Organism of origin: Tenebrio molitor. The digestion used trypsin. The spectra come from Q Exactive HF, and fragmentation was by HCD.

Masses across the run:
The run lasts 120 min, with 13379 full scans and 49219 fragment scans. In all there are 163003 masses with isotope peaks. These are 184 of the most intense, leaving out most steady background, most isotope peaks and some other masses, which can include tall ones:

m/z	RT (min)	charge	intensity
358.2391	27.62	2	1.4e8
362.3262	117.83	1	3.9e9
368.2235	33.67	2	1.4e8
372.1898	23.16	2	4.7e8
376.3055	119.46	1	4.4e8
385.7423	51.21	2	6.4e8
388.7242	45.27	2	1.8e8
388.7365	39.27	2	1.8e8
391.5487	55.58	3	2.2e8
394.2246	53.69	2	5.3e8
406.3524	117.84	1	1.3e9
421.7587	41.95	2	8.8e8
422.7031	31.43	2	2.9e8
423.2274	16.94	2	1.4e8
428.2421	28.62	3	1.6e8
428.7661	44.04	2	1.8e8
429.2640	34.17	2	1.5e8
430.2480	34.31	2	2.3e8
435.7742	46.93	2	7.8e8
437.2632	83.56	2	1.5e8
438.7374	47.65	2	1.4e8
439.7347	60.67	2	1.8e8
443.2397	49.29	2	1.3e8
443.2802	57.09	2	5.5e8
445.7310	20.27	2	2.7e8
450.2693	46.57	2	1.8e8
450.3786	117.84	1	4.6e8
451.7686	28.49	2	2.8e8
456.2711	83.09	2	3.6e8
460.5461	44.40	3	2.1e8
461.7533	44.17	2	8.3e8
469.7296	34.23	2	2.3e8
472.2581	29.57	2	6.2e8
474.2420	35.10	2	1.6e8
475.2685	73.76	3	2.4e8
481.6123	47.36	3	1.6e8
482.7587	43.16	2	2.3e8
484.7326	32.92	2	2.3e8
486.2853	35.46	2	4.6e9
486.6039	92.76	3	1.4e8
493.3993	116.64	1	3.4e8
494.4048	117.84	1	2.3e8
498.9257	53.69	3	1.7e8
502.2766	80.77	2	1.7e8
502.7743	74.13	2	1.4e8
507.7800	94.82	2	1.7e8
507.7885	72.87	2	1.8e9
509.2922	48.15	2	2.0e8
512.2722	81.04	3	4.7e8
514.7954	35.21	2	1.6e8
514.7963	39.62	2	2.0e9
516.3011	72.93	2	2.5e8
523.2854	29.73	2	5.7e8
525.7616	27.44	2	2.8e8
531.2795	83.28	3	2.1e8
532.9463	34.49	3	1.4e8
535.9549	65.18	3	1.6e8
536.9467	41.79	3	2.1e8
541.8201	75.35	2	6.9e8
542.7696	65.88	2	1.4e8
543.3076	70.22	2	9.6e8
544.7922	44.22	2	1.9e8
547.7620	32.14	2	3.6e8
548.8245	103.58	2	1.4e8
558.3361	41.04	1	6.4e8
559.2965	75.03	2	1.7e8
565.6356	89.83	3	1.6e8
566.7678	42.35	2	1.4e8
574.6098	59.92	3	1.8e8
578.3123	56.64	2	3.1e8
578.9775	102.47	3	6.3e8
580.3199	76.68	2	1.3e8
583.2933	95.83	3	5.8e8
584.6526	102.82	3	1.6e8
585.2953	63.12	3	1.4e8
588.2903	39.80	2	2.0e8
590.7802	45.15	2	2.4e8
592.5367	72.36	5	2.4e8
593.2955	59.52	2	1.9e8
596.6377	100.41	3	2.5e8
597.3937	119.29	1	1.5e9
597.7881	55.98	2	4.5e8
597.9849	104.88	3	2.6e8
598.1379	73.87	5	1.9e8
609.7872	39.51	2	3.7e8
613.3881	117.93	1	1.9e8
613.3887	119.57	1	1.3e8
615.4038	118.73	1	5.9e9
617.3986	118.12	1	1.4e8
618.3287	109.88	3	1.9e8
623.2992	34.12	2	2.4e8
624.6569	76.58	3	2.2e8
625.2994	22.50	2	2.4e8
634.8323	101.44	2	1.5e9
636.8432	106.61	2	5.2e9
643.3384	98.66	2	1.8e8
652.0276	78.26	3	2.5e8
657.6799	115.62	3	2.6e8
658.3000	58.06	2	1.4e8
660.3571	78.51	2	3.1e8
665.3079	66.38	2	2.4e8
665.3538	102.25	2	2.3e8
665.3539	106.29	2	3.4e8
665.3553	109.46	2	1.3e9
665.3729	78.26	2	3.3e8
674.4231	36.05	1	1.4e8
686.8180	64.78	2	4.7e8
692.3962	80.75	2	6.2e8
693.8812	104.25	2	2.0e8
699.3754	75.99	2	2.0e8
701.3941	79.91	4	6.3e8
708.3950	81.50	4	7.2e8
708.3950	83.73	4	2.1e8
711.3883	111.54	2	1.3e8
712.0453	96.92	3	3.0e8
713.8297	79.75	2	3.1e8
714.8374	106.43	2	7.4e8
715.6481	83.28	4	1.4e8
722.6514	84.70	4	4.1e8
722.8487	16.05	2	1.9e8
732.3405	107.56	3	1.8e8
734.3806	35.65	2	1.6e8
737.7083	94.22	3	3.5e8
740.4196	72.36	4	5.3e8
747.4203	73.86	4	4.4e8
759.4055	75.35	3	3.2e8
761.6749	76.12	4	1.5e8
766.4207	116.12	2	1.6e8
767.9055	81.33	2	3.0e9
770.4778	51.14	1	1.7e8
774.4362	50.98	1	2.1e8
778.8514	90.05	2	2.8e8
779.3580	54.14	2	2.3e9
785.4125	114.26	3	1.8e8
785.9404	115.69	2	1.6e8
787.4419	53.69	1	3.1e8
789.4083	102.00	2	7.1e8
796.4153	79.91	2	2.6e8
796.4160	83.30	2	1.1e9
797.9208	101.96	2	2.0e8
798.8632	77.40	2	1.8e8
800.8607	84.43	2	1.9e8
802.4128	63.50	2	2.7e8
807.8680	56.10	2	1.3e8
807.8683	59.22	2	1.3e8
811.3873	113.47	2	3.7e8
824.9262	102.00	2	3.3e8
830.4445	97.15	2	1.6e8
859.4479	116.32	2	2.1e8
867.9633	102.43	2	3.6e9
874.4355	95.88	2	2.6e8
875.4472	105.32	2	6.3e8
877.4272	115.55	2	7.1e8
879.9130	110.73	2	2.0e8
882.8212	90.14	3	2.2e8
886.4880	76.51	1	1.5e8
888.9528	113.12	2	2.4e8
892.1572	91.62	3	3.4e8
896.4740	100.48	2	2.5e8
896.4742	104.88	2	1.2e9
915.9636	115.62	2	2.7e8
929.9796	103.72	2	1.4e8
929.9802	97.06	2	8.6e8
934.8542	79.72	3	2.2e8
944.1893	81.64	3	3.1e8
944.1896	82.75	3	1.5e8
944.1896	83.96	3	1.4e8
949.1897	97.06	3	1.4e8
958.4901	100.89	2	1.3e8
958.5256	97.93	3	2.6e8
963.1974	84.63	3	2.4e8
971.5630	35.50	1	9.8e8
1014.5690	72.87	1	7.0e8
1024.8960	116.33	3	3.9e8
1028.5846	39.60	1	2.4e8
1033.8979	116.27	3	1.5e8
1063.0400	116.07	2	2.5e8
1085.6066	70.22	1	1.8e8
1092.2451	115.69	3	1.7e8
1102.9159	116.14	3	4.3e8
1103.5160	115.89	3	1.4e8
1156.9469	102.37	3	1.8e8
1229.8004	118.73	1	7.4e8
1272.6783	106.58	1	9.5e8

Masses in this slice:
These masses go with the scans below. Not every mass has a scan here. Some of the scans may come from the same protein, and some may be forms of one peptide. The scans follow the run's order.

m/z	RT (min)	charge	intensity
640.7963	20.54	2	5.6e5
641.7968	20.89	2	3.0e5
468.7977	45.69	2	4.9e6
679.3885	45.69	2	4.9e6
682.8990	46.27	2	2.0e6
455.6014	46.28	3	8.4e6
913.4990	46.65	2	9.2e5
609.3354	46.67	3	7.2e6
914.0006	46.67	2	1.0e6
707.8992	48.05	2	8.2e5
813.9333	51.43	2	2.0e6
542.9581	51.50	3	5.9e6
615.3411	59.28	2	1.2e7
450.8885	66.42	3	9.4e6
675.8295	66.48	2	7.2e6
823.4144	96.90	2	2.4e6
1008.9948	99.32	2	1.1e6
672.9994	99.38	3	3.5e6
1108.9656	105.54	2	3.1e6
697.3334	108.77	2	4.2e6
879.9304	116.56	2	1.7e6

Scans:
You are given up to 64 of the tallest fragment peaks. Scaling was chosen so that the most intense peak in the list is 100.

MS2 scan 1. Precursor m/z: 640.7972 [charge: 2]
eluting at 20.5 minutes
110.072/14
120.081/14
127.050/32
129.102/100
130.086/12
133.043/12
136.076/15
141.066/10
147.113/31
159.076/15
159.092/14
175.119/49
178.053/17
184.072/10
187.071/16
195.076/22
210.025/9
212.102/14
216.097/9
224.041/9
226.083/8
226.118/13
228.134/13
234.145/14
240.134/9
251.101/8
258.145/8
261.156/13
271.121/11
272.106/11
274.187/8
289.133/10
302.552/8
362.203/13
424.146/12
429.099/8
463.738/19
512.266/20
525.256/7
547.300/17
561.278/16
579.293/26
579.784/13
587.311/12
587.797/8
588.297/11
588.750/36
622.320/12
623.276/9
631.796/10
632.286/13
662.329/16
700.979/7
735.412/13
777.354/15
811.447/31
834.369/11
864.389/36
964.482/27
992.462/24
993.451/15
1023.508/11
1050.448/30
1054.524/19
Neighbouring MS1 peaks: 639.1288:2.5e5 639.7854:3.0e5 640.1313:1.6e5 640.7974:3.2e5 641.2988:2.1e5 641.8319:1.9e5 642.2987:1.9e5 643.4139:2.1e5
Fragment ions: 147.113: y_1 +K | 261.156: y_2 +N | 561.278: y_4 +NW | 992.462: y_8 | 289.133: b_2 +C(+57.02)K | 129.102: y_1-H2O | 130.086: y_1-NH3 | 271.121: b_2-H2O | 272.106: b_2-NH3 | 133.043: a_1 | 631.796: precursor-H2O^2 | 632.286: precursor-NH3^2 | 159.092: W immonium
Best hit: C(+57.02)KGC(+57.02)TINWNK
Match probability: 0.90
Other candidates: nothing close
Source protein: Nucleosome assembly protein NAP-1 (GEV33_010824, A0A8J6HDA7)

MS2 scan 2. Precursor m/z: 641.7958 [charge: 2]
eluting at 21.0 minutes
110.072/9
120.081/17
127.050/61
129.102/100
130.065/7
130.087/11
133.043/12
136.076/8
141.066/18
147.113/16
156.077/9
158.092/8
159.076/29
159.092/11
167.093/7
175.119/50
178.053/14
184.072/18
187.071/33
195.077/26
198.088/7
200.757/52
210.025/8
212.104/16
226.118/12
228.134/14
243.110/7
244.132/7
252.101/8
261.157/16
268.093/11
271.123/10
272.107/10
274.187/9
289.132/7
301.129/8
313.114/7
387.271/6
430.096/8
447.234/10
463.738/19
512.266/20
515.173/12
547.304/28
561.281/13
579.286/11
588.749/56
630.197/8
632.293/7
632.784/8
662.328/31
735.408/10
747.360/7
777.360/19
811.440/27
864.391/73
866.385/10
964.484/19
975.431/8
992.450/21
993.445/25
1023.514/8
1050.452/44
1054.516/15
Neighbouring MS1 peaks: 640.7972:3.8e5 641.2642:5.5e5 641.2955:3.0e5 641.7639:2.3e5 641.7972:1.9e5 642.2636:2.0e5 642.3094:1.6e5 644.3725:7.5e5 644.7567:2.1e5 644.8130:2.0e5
Fragment ions: 147.113: y_1 +K | 261.157: y_2 +N | 447.234: y_3 +W | 561.281: y_4 +N | 992.450: y_8 | 289.132: b_2 +C(+57.02)K | 129.102: y_1-H2O | 130.087: y_1-NH3 | 244.132: y_2-NH3 | 975.431: y_8-NH3 | 271.123: b_2-H2O | 272.107: b_2-NH3 | 133.043: a_1 | 632.293: precursor-NH3^2 | 159.092: W immonium | 993.445: y_8 isotope
Best hit: C(+57.02)KGC(+57.02)TINWNK via the M+2 peak
Match probability: 0.60
Other candidates: C(+57.02)KGC(+57.02)TIN(+0.98)WNK via the M+1 peak (prob. 0.15)
Source protein: Nucleosome assembly protein NAP-1 (GEV33_010824, A0A8J6HDA7), if the peptide is right

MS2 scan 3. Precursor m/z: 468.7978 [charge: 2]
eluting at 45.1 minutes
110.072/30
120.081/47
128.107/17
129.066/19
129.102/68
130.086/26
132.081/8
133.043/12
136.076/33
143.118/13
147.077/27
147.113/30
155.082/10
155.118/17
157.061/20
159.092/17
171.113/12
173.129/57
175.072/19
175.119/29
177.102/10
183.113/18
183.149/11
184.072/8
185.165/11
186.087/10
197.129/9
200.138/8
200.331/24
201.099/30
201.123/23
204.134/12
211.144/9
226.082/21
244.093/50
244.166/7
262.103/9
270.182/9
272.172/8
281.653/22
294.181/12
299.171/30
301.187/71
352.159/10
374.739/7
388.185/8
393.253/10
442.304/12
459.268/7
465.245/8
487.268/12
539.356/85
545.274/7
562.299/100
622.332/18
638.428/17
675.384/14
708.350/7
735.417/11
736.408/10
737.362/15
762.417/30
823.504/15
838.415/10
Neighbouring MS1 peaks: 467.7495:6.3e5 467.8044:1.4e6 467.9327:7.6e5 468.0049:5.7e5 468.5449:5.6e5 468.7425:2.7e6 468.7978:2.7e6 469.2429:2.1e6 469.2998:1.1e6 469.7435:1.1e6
Fragment ions: 147.113: y_1 +K | 442.304: y_4 +PVV | 539.356: y_5 +P | 270.182: y_5^2 | 638.428: y_6 +V | 823.504: y_8 +GQ | 171.113: b_2 +LG | 299.171: b_3 +Q | 129.102: y_1-H2O | 130.086: y_1-NH3 | 143.118: a_2
Best hit: LGQVPPVVK
Match probability: 0.99
Other candidates: nothing close
Source protein: Nucleosome assembly protein NAP-1 (GEV33_010824, A0A8J6HDA7)
Likely co-fragmented peptide: VTSYWPGK [z=2] - 201.123: b_2 | 204.134: y_2 | 301.187: y_3 | 487.268: y_4 | 737.362: y_6 | 838.415: y_7

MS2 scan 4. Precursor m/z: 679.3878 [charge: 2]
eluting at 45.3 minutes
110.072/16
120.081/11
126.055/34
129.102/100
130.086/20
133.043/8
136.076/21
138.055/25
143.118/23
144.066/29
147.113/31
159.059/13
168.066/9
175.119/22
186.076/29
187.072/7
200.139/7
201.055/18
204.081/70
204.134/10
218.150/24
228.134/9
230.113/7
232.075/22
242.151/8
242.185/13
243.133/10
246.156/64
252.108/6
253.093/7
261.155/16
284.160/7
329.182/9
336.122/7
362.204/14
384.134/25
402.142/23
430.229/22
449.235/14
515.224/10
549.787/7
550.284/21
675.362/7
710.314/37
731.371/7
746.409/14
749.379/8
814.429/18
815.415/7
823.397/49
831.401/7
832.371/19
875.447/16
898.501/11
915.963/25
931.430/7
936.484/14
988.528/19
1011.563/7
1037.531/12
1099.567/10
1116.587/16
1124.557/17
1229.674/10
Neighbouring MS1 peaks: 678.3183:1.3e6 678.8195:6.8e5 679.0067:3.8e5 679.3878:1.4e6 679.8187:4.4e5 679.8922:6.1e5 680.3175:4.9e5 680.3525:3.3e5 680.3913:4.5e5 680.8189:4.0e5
Fragment ions: 147.113: y_1 +K | 218.150: y_2 +A | 675.362: y_6 | 746.409: y_7 +A | 875.447: y_8 +E | 988.528: y_9 +L | 1116.587: y_10 +Q | 1229.674: y_11 +L | 242.185: b_2 +KL | 898.501: b_8 | 129.102: y_1-H2O | 130.086: y_1-NH3 | 200.139: y_2-H2O | 329.182: y_3-H2O | 1099.567: y_10-NH3 | 549.787: y_10-H2O^2 | 550.284: y_10-NH3^2
Best hit: KLQLEATNIEAK
Match probability: 0.99
Other candidates: nothing close
Source protein: Nucleosome assembly protein NAP-1 (GEV33_010824, A0A8J6HDA7)

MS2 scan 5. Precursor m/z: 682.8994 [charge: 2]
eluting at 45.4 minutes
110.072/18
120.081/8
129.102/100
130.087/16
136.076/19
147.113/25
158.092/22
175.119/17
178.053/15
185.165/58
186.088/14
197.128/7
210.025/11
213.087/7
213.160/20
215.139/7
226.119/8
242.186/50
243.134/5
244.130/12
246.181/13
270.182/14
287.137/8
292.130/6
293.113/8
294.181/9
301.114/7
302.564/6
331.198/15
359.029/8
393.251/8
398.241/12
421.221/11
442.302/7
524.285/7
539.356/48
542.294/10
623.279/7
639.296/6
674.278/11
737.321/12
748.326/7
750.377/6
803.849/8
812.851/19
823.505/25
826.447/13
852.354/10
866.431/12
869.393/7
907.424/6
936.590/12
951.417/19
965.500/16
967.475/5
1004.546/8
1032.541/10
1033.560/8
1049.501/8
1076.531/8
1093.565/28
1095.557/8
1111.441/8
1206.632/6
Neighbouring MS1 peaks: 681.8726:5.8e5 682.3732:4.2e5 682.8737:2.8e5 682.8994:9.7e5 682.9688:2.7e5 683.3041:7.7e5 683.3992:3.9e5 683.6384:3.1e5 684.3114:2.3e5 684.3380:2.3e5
Against scan 3, the neutral mass is about 428.20 Da heavier. Recurring here: that scan's y_1, y_4, y_5 and y_8.
Fragment ions: 147.113: y_1 +K | 246.181: y_2 +V | 442.302: y_4 +PV | 539.356: y_5 +P | 823.505: y_8 +GQV | 936.590: y_9 +L | 186.088: b_2 +NA | 301.114: b_3 +D | 542.294: b_5 +KL | 826.447: b_8 +GQV | 129.102: y_1-H2O | 130.087: y_1-NH3 | 524.285: b_5-H2O | 158.092: a_2 | 294.181: int(VPP) | 393.251: int(VPPV) | 398.241: int(LGQV)
Best hit: NADKLGQVPPVVK
Match probability: 0.99
Other candidates: nothing close
Source protein: Nucleosome assembly protein NAP-1 (GEV33_010824, A0A8J6HDA7)

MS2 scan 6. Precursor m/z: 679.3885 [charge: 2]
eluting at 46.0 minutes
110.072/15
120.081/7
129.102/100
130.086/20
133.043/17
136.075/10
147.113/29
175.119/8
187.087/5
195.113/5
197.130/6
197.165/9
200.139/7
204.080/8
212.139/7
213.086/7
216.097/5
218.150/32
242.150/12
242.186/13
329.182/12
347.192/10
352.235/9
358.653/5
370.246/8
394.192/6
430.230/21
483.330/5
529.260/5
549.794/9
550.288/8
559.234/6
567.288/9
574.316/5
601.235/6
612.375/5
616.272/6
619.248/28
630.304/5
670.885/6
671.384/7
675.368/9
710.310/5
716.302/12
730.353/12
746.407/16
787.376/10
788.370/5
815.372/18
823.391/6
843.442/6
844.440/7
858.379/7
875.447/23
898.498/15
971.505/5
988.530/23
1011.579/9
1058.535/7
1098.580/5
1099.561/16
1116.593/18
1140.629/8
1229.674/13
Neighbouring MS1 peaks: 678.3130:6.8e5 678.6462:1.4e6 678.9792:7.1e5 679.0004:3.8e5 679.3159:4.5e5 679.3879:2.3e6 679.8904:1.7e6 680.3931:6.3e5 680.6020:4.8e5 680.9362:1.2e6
Same precursor as scan 4. Recurring here: scan 4's y_1, y_2, y_6, y_7, y_8, y_9, y_10 and y_11.
Fragment ions: 147.113: y_1 +K | 218.150: y_2 +A | 347.192: y_3 +E | 574.316: y_5 +NI | 675.368: y_6 +T | 746.407: y_7 +A | 875.447: y_8 +E | 988.530: y_9 +L | 1116.593: y_10 +Q | 1229.674: y_11 +L | 242.186: b_2 +KL | 370.246: b_3 +Q | 483.330: b_4 +L | 612.375: b_5 +E | 898.498: b_8 +ATN | 1011.579: b_9 +I | 1140.629: b_10 +E | 129.102: y_1-H2O | 130.086: y_1-NH3 | 200.139: y_2-H2O | 329.182: y_3-H2O | 971.505: y_9-NH3 | 1098.580: y_10-H2O | 1099.561: y_10-NH3 | 549.794: y_10-H2O^2 | 550.288: y_10-NH3^2 | 352.235: b_3-H2O | 216.097: int(TN) | 242.150: int(LQ)
Best hit: KLQLEATNIEAK
Match probability: 0.99
Other candidates: nothing close
Source protein: Nucleosome assembly protein NAP-1 (GEV33_010824, A0A8J6HDA7)

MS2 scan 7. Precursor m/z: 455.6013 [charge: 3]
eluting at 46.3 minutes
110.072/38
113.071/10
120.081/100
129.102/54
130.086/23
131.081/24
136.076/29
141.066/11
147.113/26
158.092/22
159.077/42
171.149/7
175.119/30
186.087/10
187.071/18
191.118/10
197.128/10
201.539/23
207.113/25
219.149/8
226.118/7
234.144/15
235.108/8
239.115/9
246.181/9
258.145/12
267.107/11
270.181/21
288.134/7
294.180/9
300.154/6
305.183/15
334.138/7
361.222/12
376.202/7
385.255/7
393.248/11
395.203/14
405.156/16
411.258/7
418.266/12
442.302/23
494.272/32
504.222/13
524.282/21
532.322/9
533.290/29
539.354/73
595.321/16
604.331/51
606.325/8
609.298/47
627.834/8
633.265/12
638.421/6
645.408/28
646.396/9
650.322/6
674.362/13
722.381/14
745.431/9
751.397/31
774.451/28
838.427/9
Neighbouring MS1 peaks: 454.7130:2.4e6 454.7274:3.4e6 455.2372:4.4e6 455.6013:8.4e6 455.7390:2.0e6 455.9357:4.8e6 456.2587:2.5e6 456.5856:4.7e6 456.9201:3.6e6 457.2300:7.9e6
Same neutral mass as scan 5, at another charge. The peaks in common include that scan's b_2, y_1, y_2, y_4 and y_5.
Fragment ions: 147.113: y_1 +K | 246.181: y_2 +V | 442.302: y_4 +PV | 539.354: y_5 +P | 270.181: y_5^2 | 638.421: y_6 +V | 186.087: b_2 +NA | 129.102: y_1-H2O | 130.086: y_1-NH3 | 524.282: b_5-H2O | 158.092: a_2
Best hit: NADKLGQVPPVVK
Match probability: 0.99
Other candidates: nothing close
Source protein: Nucleosome assembly protein NAP-1 (GEV33_010824, A0A8J6HDA7)

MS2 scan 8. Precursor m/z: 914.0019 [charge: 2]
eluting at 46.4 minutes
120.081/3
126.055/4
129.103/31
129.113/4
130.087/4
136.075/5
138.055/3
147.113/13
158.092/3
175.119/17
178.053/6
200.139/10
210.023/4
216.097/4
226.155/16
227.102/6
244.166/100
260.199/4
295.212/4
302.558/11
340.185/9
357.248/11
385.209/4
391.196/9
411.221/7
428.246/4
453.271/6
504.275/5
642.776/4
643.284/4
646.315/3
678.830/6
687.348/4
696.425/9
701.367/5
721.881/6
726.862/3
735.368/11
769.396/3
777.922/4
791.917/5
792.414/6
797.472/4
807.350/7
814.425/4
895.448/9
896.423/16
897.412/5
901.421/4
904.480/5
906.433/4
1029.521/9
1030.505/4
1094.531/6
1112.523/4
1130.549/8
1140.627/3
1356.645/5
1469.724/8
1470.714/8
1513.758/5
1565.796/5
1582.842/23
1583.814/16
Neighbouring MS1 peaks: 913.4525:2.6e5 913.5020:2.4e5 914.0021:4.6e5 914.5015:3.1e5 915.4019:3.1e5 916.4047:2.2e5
Fragment ions: 147.113: y_1 +K | 244.166: y_2 +P | 357.248: y_3 +I | 696.425: y_6 +PEI | 797.472: y_7 +T | 1513.758: y_13 | 200.139: b_2 +AK | 428.246: b_4 +ID | 901.421: b_8 | 1029.521: b_9 +K | 1130.549: b_10 +T | 1356.645: b_12 +PE | 678.830: b_12^2 | 1469.724: b_13 +I | 735.368: b_13^2 | 1582.842: b_14 +I | 791.917: b_14^2 | 129.103: y_1-H2O | 130.087: y_1-NH3 | 226.155: y_2-H2O | 295.212: b_3-H2O | 411.221: b_4-NH3 | 726.862: b_13-NH3^2 | 1565.796: b_14-NH3 | 904.480: precursor-H2O^2 | 216.097: int(TN) | 227.102: int(PE) | 340.185: int(PEI) | 453.271: int(PEII) | 792.414: b_14^2 isotope
Best hit: AKIDEETNKTPEIIPK via the M+1 peak
Match probability: 0.99
Other candidates: nothing close
Source protein: Nucleosome assembly protein NAP-1 (GEV33_010824, A0A8J6HDA7)

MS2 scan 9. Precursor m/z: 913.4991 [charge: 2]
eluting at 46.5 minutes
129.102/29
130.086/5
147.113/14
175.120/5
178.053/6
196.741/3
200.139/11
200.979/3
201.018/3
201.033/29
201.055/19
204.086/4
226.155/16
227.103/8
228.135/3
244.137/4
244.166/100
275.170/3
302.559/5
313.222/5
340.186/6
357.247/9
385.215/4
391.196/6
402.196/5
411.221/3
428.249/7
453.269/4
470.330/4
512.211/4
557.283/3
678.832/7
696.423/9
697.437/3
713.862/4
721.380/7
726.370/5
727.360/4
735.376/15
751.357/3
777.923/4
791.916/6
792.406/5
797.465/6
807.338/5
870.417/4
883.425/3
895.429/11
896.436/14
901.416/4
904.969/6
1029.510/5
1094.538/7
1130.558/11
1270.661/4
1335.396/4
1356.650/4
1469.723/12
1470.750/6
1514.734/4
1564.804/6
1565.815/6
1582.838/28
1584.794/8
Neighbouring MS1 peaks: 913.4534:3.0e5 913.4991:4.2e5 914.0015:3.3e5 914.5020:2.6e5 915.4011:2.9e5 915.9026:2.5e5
Fragment ions: 147.113: y_1 +K | 244.166: y_2 +P | 357.247: y_3 +I | 470.330: y_4 +I | 696.423: y_6 +PE | 797.465: y_7 +T | 200.139: b_2 +AK | 313.222: b_3 +I | 428.249: b_4 +D | 557.283: b_5 +E | 901.416: b_8 +ETN | 1029.510: b_9 +K | 1130.558: b_10 +T | 1356.650: b_12 +PE | 678.832: b_12^2 | 1469.723: b_13 +I | 735.376: b_13^2 | 1582.838: b_14 +I | 791.916: b_14^2 | 129.102: y_1-H2O | 130.086: y_1-NH3 | 226.155: y_2-H2O | 411.221: b_4-NH3 | 883.425: b_8-H2O | 726.370: b_13-H2O^2 | 1564.804: b_14-H2O | 1565.815: b_14-NH3 | 904.969: precursor-NH3^2 | 227.103: int(PE) | 340.186: int(PEI) | 453.269: int(PEII)
Best hit: AKIDEETNKTPEIIPK
Match probability: 0.99
Other candidates: nothing close
Source protein: Nucleosome assembly protein NAP-1 (GEV33_010824, A0A8J6HDA7)

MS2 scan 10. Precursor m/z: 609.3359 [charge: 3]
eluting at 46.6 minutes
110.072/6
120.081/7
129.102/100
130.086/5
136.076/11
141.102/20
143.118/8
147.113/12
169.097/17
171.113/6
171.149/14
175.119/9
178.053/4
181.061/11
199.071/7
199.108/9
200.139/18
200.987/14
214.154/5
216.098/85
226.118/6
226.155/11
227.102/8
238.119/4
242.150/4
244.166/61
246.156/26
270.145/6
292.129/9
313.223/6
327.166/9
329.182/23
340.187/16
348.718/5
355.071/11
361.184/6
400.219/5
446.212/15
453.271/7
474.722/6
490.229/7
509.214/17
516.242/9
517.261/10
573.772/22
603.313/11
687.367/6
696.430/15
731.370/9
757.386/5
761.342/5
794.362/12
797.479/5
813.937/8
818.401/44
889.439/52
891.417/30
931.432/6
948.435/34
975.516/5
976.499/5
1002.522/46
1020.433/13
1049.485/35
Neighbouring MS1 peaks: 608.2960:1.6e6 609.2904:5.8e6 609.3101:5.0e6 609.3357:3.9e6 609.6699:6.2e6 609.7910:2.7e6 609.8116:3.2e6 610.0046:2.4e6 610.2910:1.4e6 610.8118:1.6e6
Same neutral mass as scan 9, at another charge and at about the same time. Recurring here: scan 9's b_2, b_3, y_1, y_2, y_6 and y_7.
Fragment ions: 147.113: y_1 +K | 244.166: y_2 +P | 696.430: y_6 | 348.718: y_6^2 | 797.479: y_7 +T | 757.386: y_13^2 | 813.937: y_14^2 +I | 200.139: b_2 +AK | 313.223: b_3 +I | 129.102: y_1-H2O | 130.086: y_1-NH3 | 226.155: y_2-H2O | 270.145: b_5-H2O^2
Best hit: AKIDEETNKTPEIIPK
Match probability: 0.90
Other candidates: nothing close
Source protein: Nucleosome assembly protein NAP-1 (GEV33_010824, A0A8J6HDA7)
Likely co-fragmented peptide: APTGPWVC(+57.02)SSR [z=2] - 169.097: b_2 | 175.119: y_1 | 327.166: b_4 | 509.214: y_4 | 794.362: y_6 | 891.417: y_7 | 948.435: y_8 | 1049.485: y_9

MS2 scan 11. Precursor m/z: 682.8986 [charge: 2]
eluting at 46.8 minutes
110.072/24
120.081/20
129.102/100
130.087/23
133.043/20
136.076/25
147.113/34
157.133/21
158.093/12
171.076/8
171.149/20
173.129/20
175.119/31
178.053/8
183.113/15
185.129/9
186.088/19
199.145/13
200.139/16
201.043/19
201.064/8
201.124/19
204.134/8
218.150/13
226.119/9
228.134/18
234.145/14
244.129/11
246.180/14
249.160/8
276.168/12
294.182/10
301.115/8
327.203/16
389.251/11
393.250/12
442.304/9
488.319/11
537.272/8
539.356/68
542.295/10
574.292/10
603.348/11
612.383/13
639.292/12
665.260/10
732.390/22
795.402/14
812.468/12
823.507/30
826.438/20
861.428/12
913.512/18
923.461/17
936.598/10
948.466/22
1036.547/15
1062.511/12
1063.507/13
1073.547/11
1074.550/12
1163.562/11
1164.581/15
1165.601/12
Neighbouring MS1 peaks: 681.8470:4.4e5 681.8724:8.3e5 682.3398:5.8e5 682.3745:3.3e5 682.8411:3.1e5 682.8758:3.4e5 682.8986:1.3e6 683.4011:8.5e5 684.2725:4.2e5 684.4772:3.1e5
The same neutral mass as scan 7, at another charge and at about the same time. The peaks in common include scan 7's b_2, y_1, y_2, y_4 and y_5.
Fragment ions: 147.113: y_1 +K | 246.180: y_2 +V | 442.304: y_4 +PV | 539.356: y_5 +P | 823.507: y_8 +GQV | 936.598: y_9 +L | 186.088: b_2 +NA | 301.115: b_3 +D | 542.295: b_5 +KL | 826.438: b_8 +GQV | 129.102: y_1-H2O | 130.087: y_1-NH3 | 158.093: a_2 | 294.182: int(VPP) | 393.250: int(VPPV)
Best hit: NADKLGQVPPVVK
Match probability: 0.99
Other candidates: nothing close
Source protein: Nucleosome assembly protein NAP-1 (GEV33_010824, A0A8J6HDA7)
Likely co-fragmented peptide: LSTNSEEDVITR [z=2] - 175.119: y_1 | 201.124: b_2 | 276.168: y_2 | 389.251: y_3 | 488.319: y_4 | 603.348: y_5 | 732.390: y_6 | 861.428: y_7 | 948.466: y_8 | 1062.511: y_9 | 1163.562: y_10

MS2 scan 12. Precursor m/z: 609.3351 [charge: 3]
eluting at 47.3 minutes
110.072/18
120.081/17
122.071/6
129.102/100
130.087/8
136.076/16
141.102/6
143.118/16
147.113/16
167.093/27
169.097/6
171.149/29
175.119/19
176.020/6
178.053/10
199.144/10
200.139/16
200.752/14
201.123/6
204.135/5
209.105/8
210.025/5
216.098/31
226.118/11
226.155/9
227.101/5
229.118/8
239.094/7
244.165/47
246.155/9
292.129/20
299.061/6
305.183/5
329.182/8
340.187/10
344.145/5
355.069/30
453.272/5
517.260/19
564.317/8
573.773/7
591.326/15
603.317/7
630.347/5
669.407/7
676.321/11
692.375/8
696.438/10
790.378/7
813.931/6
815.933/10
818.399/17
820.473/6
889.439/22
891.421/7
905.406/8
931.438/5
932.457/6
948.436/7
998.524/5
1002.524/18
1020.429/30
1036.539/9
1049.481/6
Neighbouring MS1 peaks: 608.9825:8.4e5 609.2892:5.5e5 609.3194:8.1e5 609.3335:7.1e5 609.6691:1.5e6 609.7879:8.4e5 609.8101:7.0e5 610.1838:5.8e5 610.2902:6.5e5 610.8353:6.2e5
Same neutral mass as scan 9, at another charge. The peaks in common include scan 9's b_2, y_1 and y_2.
Fragment ions: 147.113: y_1 +K | 244.165: y_2 +P | 813.931: y_14^2 | 200.139: b_2 +AK | 129.102: y_1-H2O | 130.087: y_1-NH3 | 226.155: y_2-H2O
Best hit: AKIDEETNKTPEIIPK
Match probability: 0.90
Other candidates: nothing close
Source protein: Nucleosome assembly protein NAP-1 (GEV33_010824, A0A8J6HDA7)
Likely co-fragmented peptide: VVDDC(+57.02)LPDSAK [z=2] - 199.144: b_2 | 305.183: y_3 | 517.260: y_5 | 630.347: y_6 | 790.378: y_7 | 905.406: y_8 | 1020.429: y_9

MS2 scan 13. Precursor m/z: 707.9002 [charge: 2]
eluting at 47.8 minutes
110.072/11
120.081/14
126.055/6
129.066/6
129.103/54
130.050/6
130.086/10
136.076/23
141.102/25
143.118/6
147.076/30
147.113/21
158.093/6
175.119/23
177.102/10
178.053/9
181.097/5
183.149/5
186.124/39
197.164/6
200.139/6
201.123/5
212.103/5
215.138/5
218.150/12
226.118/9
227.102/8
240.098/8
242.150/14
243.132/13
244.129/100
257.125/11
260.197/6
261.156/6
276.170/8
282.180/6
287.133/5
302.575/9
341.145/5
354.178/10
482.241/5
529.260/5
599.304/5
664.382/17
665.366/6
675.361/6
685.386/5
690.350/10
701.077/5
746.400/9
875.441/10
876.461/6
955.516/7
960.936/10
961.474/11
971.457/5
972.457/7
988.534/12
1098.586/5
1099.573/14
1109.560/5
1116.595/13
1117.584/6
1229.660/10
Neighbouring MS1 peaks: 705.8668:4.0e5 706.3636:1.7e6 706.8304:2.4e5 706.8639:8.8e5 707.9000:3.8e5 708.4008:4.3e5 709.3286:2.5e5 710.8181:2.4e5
Relative to scan 6, this peptide measures about 57.02 Da heavier. The peaks in common include scan 6's y_1, y_2, y_6, y_7, y_8, y_9, y_10 and y_11. Shifted by that mass: scan 6's b_8 to 955.516.
Fragment ions: 147.113: y_1 +K | 218.150: y_2 +A | 675.361: y_6 | 746.400: y_7 +A | 875.441: y_8 +E | 988.534: y_9 +L | 1116.595: y_10 +Q | 1229.660: y_11 +L | 186.124: b_1 +(+57.02)-K | 955.516: b_8 | 129.103: y_1-H2O | 130.086: y_1-NH3 | 200.139: y_2-H2O | 201.123: y_2-NH3 | 1098.586: y_10-H2O | 1099.573: y_10-NH3 | 282.180: b_2-NH3 | 287.133: int(ATN)
Best hit: (+57.02)-KLQLEATNIEAK
Match probability: 0.85
Other candidates: nothing close
Source protein: Nucleosome assembly protein NAP-1 (GEV33_010824, A0A8J6HDA7)

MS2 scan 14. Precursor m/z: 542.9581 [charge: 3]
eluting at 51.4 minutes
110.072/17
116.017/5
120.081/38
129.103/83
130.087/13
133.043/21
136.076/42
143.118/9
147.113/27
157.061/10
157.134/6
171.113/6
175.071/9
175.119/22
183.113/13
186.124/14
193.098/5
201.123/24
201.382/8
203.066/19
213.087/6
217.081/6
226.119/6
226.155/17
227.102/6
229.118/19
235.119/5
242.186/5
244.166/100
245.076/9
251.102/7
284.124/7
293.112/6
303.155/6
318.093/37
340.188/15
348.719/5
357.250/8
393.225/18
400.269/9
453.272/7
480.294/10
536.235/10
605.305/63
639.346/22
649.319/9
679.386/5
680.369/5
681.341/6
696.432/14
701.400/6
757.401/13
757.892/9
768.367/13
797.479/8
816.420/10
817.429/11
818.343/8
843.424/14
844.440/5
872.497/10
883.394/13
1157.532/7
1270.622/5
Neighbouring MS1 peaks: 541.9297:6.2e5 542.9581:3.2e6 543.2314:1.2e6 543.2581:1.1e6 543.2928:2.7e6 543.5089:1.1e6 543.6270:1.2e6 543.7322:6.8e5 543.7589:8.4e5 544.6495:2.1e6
Compared with scan 9, this peptide measures about 199.13 Da lighter. Shared peaks include that scan's y_1, y_2, y_3, y_6 and y_7. Moved by the same mass: that scan's b_4 to 229.118 (b_2 here), b_12 to 1157.532 (b_10 here).
Fragment ions: 147.113: y_1 +K | 244.166: y_2 +P | 357.250: y_3 +I | 696.432: y_6 +PEI | 348.719: y_6^2 | 797.479: y_7 +T | 757.401: y_13^2 | 229.118: b_2 +ID | 1157.532: b_10 | 1270.622: b_11 +I | 129.103: y_1-H2O | 130.087: y_1-NH3 | 226.155: y_2-H2O | 201.123: a_2 | 340.188: int(PEI) | 453.272: int(PEII)
Best hit: IDEETNKTPEIIPK
Match probability: 0.99
Other candidates: nothing close
Source protein: Nucleosome assembly protein NAP-1 (GEV33_010824, A0A8J6HDA7)

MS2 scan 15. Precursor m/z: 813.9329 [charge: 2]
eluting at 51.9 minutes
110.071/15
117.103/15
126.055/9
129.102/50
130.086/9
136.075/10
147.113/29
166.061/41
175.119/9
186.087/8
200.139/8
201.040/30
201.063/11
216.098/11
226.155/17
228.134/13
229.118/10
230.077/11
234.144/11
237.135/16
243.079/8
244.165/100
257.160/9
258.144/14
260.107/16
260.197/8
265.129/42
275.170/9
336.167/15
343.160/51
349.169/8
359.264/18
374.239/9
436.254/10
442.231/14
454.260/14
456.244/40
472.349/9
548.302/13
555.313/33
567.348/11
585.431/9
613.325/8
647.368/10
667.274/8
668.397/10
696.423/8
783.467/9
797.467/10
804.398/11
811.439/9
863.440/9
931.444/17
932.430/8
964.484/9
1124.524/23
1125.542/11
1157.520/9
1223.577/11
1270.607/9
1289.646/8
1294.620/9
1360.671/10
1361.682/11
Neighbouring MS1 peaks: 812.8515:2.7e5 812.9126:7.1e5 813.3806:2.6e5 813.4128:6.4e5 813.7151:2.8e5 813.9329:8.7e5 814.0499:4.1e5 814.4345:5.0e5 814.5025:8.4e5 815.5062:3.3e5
Same neutral mass as scan 14, in a different charge state. Shared peaks include scan 14's b_2, b_10, b_11, y_1, y_2, y_6 and y_7.
Fragment ions: 147.113: y_1 +K | 244.165: y_2 +P | 696.423: y_6 | 797.467: y_7 +T | 229.118: b_2 +ID | 931.444: b_8 | 1157.520: b_10 +PE | 1270.607: b_11 +I | 129.102: y_1-H2O | 130.086: y_1-NH3 | 226.155: y_2-H2O
Best hit: IDEETNKTPEIIPK
Match probability: 0.99
Other candidates: nothing close
Source protein: Nucleosome assembly protein NAP-1 (GEV33_010824, A0A8J6HDA7)

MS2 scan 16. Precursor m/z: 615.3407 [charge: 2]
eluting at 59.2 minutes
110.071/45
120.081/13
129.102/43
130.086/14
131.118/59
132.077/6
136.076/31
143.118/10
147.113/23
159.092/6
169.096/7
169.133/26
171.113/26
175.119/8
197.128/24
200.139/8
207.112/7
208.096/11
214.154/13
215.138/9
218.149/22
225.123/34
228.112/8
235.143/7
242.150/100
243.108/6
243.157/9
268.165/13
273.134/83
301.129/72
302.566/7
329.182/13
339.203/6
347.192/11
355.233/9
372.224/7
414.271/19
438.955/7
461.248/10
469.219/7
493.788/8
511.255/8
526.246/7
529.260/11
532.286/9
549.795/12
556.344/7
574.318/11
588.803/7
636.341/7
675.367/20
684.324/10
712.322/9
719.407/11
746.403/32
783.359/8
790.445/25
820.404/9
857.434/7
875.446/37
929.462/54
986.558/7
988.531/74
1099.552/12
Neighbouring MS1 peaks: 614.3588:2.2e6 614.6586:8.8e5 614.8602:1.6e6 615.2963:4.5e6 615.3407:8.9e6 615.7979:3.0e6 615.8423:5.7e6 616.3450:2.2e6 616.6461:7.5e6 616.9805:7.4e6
Against scan 4, this peptide measures about 128.09 Da lighter. The peaks in common include scan 4's y_1, y_2, y_6, y_7, y_8 and y_9.
Fragment ions: 147.113: y_1 +K | 218.149: y_2 +A | 347.192: y_3 +E | 574.318: y_5 +NI | 675.367: y_6 +T | 746.403: y_7 +A | 875.446: y_8 +E | 988.531: y_9 +L | 242.150: b_2 +LQ | 355.233: b_3 +L | 129.102: y_1-H2O | 130.086: y_1-NH3 | 200.139: y_2-H2O | 329.182: y_3-H2O | 857.434: y_8-H2O | 1099.552: y_10-NH3 | 549.795: y_10-H2O^2 | 225.123: b_2-NH3 | 214.154: a_2
Best hit: LQLEATNIEAK
Match probability: 0.99
Other candidates: nothing close
Source protein: Nucleosome assembly protein NAP-1 (GEV33_010824, A0A8J6HDA7)

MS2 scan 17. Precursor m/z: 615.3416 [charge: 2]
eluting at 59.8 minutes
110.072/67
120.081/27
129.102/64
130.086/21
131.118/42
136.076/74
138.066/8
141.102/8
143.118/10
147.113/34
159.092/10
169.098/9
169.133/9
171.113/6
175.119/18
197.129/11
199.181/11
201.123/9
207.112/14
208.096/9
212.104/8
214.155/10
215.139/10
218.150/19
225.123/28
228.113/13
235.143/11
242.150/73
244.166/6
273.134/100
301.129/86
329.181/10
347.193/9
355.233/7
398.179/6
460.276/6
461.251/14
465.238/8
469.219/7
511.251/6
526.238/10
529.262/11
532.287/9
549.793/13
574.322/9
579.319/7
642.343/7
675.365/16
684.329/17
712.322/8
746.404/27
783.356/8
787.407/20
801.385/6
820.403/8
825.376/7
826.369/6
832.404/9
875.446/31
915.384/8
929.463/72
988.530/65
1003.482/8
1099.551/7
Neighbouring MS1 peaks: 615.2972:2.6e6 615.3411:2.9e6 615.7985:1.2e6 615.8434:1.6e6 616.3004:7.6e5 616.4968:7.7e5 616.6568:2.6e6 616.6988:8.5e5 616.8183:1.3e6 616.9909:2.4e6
The same precursor as scan 16. Recurring here: scan 16's y_1, y_2, y_3, y_5, y_6, y_7, y_8 and y_9.
Fragment ions: 147.113: y_1 +K | 218.150: y_2 +A | 347.193: y_3 +E | 460.276: y_4 +I | 574.322: y_5 +N | 675.365: y_6 +T | 746.404: y_7 +A | 875.446: y_8 +E | 988.530: y_9 +L | 242.150: b_2 +LQ | 355.233: b_3 +L | 129.102: y_1-H2O | 130.086: y_1-NH3 | 201.123: y_2-NH3 | 329.181: y_3-H2O | 549.793: y_10-H2O^2 | 225.123: b_2-NH3 | 214.155: a_2
Best hit: LQLEATNIEAK
Match probability: 0.99
Other candidates: nothing close
Source protein: Nucleosome assembly protein NAP-1 (GEV33_010824, A0A8J6HDA7)

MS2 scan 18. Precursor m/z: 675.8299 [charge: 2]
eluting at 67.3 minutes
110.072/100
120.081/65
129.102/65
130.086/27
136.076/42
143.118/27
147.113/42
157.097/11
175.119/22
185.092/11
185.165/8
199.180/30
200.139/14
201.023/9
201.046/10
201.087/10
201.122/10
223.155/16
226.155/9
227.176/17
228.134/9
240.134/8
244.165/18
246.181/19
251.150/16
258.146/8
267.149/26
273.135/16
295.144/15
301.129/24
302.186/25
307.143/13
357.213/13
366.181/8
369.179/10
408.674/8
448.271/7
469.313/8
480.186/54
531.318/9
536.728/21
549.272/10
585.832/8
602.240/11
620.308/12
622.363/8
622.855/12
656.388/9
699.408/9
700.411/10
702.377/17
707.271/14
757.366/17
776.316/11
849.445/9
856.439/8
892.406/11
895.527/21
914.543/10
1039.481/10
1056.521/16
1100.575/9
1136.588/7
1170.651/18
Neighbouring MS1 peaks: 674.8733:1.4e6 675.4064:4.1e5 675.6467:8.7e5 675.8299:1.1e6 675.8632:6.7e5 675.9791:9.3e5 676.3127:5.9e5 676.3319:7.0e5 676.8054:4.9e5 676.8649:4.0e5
Fragment ions: 147.113: y_1 +K | 307.143: y_2 +C(+57.02) | 549.272: y_4 +LE | 620.308: y_5 +A | 757.366: y_6 +H | 856.439: y_7 +V | 1056.521: y_9 +AE | 295.144: b_2 +FF | 366.181: b_3 +A | 129.102: y_1-H2O | 130.086: y_1-NH3 | 1039.481: y_9-NH3 | 267.149: a_2 | 110.072: H immonium | 120.081: F immonium
Best hit: FFAEVHALEC(+57.02)K
Match probability: 0.99
Other candidates: nothing close
Source protein: Nucleosome assembly protein NAP-1 (GEV33_010824, A0A8J6HDA7)

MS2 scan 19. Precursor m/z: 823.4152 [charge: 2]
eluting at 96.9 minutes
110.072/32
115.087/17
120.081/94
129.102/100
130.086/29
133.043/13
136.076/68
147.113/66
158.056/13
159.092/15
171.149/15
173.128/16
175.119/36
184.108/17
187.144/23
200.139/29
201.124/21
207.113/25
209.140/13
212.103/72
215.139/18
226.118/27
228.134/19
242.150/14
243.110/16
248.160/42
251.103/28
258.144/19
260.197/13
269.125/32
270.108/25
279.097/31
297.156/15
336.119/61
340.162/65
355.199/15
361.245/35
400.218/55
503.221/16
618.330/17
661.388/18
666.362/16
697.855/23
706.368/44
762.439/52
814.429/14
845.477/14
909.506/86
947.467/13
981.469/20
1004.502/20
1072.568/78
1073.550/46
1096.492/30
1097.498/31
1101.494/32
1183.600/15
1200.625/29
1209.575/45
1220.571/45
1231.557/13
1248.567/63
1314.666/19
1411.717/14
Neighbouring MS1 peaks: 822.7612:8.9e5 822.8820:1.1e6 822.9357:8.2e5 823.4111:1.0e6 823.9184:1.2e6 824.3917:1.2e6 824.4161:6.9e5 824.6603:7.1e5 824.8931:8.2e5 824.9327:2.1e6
Fragment ions: 147.113: y_1 +K | 248.160: y_2 +T | 361.245: y_3 +L | 661.388: y_6 +NSV | 762.439: y_7 +T | 909.506: y_8 +F | 1072.568: y_9 +Y | 1200.625: y_10 +Q | 1314.666: y_11 +N | 1411.717: y_12 +P | 706.368: y_12^2 | 129.102: y_1-H2O | 130.086: y_1-NH3 | 1183.600: y_10-NH3 | 697.855: y_12-NH3^2 | 207.113: a_2 | 340.162: int(PNQ) | 120.081: F immonium | 136.076: Y immonium
Best hit: FSPNQYFTNSVLTK
Match probability: 0.99
Other candidates: nothing close
Source protein: Nucleosome assembly protein NAP-1 (GEV33_010824, A0A8J6HDA7)

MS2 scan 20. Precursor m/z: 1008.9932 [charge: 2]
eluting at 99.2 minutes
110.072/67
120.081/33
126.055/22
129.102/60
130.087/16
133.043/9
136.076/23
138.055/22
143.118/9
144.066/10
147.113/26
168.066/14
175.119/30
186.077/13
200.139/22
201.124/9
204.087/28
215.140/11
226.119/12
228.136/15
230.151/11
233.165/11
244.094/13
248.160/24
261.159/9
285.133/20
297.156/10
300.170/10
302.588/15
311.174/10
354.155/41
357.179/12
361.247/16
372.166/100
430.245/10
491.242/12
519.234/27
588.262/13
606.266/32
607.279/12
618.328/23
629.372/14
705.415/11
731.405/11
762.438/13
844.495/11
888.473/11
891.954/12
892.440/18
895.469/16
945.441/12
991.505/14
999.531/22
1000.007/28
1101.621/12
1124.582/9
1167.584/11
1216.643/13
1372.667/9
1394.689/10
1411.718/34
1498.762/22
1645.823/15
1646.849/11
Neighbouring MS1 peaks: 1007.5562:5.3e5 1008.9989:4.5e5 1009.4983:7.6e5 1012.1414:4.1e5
Compared with scan 19, this peptide measures about 371.16 Da heavier. The peaks in common include that scan's y_1, y_2, y_3, y_7 and y_12. Moved by the same mass, divided by the ion's charge: scan 19's y_12^2 to 891.954 (y_15^2 here).
Fragment ions: 147.113: y_1 +K | 248.160: y_2 +T | 361.247: y_3 +L | 762.438: y_7 | 1411.718: y_12 | 1498.762: y_13 +S | 1645.823: y_14 +F | 891.954: y_15^2 +H | 372.166: b_3 +SFH | 519.234: b_4 +F | 606.266: b_5 +S | 129.102: y_1-H2O | 130.087: y_1-NH3 | 230.151: y_2-H2O | 1394.689: y_12-NH3 | 354.155: b_3-H2O | 588.262: b_5-H2O | 491.242: a_4 | 215.140: int(LT) | 285.133: int(FH) | 110.072: H immonium | 120.081: F immonium | 136.076: Y immonium
Best hit: SFHFSPNQYFTNSVLTK
Match probability: 0.99
Other candidates: nothing close
Source protein: Nucleosome assembly protein NAP-1 (GEV33_010824, A0A8J6HDA7)

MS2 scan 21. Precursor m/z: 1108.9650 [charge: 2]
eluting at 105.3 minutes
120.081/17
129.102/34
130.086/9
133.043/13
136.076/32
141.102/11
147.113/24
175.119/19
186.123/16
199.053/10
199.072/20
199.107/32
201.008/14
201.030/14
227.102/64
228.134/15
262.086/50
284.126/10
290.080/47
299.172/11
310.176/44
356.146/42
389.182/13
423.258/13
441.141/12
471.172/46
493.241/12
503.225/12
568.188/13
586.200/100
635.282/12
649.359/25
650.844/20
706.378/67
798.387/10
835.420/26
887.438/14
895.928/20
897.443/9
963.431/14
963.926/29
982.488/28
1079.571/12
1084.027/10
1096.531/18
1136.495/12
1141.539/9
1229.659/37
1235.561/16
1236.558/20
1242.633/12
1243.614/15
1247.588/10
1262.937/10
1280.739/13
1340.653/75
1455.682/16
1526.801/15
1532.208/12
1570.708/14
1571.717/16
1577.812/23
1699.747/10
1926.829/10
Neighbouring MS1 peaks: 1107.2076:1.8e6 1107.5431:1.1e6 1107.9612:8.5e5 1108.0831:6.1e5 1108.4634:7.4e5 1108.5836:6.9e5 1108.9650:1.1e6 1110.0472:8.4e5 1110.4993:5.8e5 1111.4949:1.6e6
Fragment ions: 147.113: y_1 +K | 310.176: y_2 +Y | 423.258: y_3 +I | 649.359: y_5 +PE | 706.378: y_6 +G | 835.420: y_7 +E | 982.488: y_8 +F | 1096.531: y_9 +N | 1340.653: y_11 +PF | 1455.682: y_12 +D | 1570.708: y_13 +D | 1699.747: y_14 +E | 963.431: y_16^2 +PE | 290.080: b_2 +C(+57.02)E | 129.102: y_1-H2O | 130.086: y_1-NH3 | 133.043: a_1 | 262.086: a_2 | 284.126: int(EGP) | 356.146: int(EPE) | 471.172: int(PEED) | 586.200: int(PEEDD) | 635.282: int(PFNFE) | 120.081: F immonium | 136.076: Y immonium | 963.926: y_16^2 isotope | 1571.717: y_13 isotope
Best hit: C(+57.02)EPEEDDPFNFEGPEIYK via the M+2 peak
Match probability: 0.99
Other candidates: nothing close
Source protein: Nucleosome assembly protein NAP-1 (GEV33_010824, A0A8J6HDA7)

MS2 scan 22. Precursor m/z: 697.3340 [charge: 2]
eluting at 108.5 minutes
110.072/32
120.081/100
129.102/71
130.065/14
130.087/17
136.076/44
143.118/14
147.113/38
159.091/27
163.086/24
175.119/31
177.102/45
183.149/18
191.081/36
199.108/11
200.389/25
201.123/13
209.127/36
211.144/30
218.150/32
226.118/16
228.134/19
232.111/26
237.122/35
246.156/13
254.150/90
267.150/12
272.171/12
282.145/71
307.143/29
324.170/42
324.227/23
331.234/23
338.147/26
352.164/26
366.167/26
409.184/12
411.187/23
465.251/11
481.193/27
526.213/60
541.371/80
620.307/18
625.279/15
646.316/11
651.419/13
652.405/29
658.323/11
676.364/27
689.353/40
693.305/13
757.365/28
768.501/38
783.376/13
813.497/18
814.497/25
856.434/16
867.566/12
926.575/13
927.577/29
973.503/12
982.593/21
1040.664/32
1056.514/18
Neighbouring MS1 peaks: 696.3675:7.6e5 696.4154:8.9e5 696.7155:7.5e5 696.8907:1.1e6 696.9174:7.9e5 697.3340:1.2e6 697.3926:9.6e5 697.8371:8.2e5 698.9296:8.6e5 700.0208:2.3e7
Relative to scan 18, this peptide measures about 43.01 Da heavier. The peaks in common include that scan's y_1, y_2, y_5, y_6, y_7 and y_9. Shifted by that mass: scan 18's b_2 to 338.147, b_3 to 409.184.
Fragment ions: 147.113: y_1 +K | 307.143: y_2 +C(+57.02) | 620.307: y_5 +ALE | 757.365: y_6 +H | 856.434: y_7 +V | 1056.514: y_9 +AE | 191.081: b_1 +(+43.01)-F | 338.147: b_2 +F | 409.184: b_3 +A | 129.102: y_1-H2O | 130.087: y_1-NH3 | 163.086: a_1 | 110.072: H immonium | 120.081: F immonium
Best hit: (+43.01)-FFAEVHALEC(+57.02)K
Match probability: 0.85
Other candidates: nothing close
Source protein: Nucleosome assembly protein NAP-1 (GEV33_010824, A0A8J6HDA7)

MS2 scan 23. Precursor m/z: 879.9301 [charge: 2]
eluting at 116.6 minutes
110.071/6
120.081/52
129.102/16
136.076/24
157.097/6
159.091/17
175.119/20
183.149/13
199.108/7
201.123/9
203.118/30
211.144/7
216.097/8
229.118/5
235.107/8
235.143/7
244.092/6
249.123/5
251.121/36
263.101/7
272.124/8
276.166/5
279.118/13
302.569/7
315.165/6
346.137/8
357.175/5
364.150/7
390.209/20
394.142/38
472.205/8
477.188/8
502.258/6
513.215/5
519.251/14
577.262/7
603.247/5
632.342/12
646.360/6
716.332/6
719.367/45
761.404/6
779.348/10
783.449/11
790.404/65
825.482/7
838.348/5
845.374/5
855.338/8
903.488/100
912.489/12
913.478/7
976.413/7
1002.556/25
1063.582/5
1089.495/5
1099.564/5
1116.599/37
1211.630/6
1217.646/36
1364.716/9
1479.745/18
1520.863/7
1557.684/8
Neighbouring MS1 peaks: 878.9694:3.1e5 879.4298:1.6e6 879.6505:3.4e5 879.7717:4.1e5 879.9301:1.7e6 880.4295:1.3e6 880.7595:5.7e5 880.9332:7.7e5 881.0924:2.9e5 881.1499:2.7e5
Fragment ions: 175.119: y_1 +R | 390.209: y_3 +SQ | 519.251: y_4 +E | 632.342: y_5 +L | 719.367: y_6 +S | 790.404: y_7 +A | 903.488: y_8 +L | 1002.556: y_9 +V | 1116.599: y_10 +N | 1217.646: y_11 +T | 1364.716: y_12 +F | 1479.745: y_13 +D | 279.118: b_2 +FM | 394.142: b_3 +D | 1099.564: y_10-NH3 | 838.348: b_7-NH3 | 251.121: a_2 | 201.123: int(SL) | 216.097: int(TN) | 235.107: int(DF-CO) | 249.123: int(FT) | 263.101: int(DF) | 315.165: int(TNV) | 346.137: int(DFT-H2O) | 364.150: int(DFT) | 120.081: F immonium
Best hit: FMDFTNVLASLESQR via the M+1 peak
Match probability: 0.99
Other candidates: nothing close
Source protein: Nucleosome assembly protein NAP-1 (GEV33_010824, A0A8J6HDA7)

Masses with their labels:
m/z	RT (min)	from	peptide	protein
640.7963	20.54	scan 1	C(+57.02)KGC(+57.02)TINWNK	Nucleosome assembly protein NAP-1 (A0A8J6HDA7)
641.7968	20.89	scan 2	C(+57.02)KGC(+57.02)TINWNK via the M+2 peak (uncertain)	Nucleosome assembly protein NAP-1 (A0A8J6HDA7), if the peptide is right
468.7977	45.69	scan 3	LGQVPPVVK	Nucleosome assembly protein NAP-1 (A0A8J6HDA7)
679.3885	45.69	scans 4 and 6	KLQLEATNIEAK	Nucleosome assembly protein NAP-1 (A0A8J6HDA7)
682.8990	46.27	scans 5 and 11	NADKLGQVPPVVK	Nucleosome assembly protein NAP-1 (A0A8J6HDA7)
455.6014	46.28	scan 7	NADKLGQVPPVVK	Nucleosome assembly protein NAP-1 (A0A8J6HDA7)
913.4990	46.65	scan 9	AKIDEETNKTPEIIPK	Nucleosome assembly protein NAP-1 (A0A8J6HDA7)
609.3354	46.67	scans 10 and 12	AKIDEETNKTPEIIPK	Nucleosome assembly protein NAP-1 (A0A8J6HDA7)
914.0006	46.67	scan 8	AKIDEETNKTPEIIPK via the M+1 peak	Nucleosome assembly protein NAP-1 (A0A8J6HDA7)
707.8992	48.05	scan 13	(+57.02)-KLQLEATNIEAK	Nucleosome assembly protein NAP-1 (A0A8J6HDA7)
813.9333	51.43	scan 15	IDEETNKTPEIIPK	Nucleosome assembly protein NAP-1 (A0A8J6HDA7)
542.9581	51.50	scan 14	IDEETNKTPEIIPK	Nucleosome assembly protein NAP-1 (A0A8J6HDA7)
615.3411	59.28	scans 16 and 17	LQLEATNIEAK	Nucleosome assembly protein NAP-1 (A0A8J6HDA7)
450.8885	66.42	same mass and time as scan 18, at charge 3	FFAEVHALEC(+57.02)K	Nucleosome assembly protein NAP-1 (A0A8J6HDA7)
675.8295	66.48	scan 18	FFAEVHALEC(+57.02)K	Nucleosome assembly protein NAP-1 (A0A8J6HDA7)
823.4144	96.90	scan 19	FSPNQYFTNSVLTK	Nucleosome assembly protein NAP-1 (A0A8J6HDA7)
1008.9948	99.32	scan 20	SFHFSPNQYFTNSVLTK	Nucleosome assembly protein NAP-1 (A0A8J6HDA7)
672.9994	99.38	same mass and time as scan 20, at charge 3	SFHFSPNQYFTNSVLTK	Nucleosome assembly protein NAP-1 (A0A8J6HDA7)
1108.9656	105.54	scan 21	C(+57.02)EPEEDDPFNFEGPEIYK via the M+2 peak	Nucleosome assembly protein NAP-1 (A0A8J6HDA7)
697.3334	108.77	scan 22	(+43.01)-FFAEVHALEC(+57.02)K	Nucleosome assembly protein NAP-1 (A0A8J6HDA7)
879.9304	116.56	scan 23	FMDFTNVLASLESQR via the M+1 peak	Nucleosome assembly protein NAP-1 (A0A8J6HDA7)

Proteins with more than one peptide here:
- Scans 1, 3, 4, 5, 6, 7, 8, 9, 10, 11, 12, 13, 14, 15, 16, 17, 18, 19, 20, 21, 22 and 23: 12 peptides of Nucleosome assembly protein NAP-1 (GEV33_010824, A0A8J6HDA7). These scans cover residues 31-58, 66-88, 134-149, 208-224 and 230-257 of its 382 residues. Scan 2 may belong here too.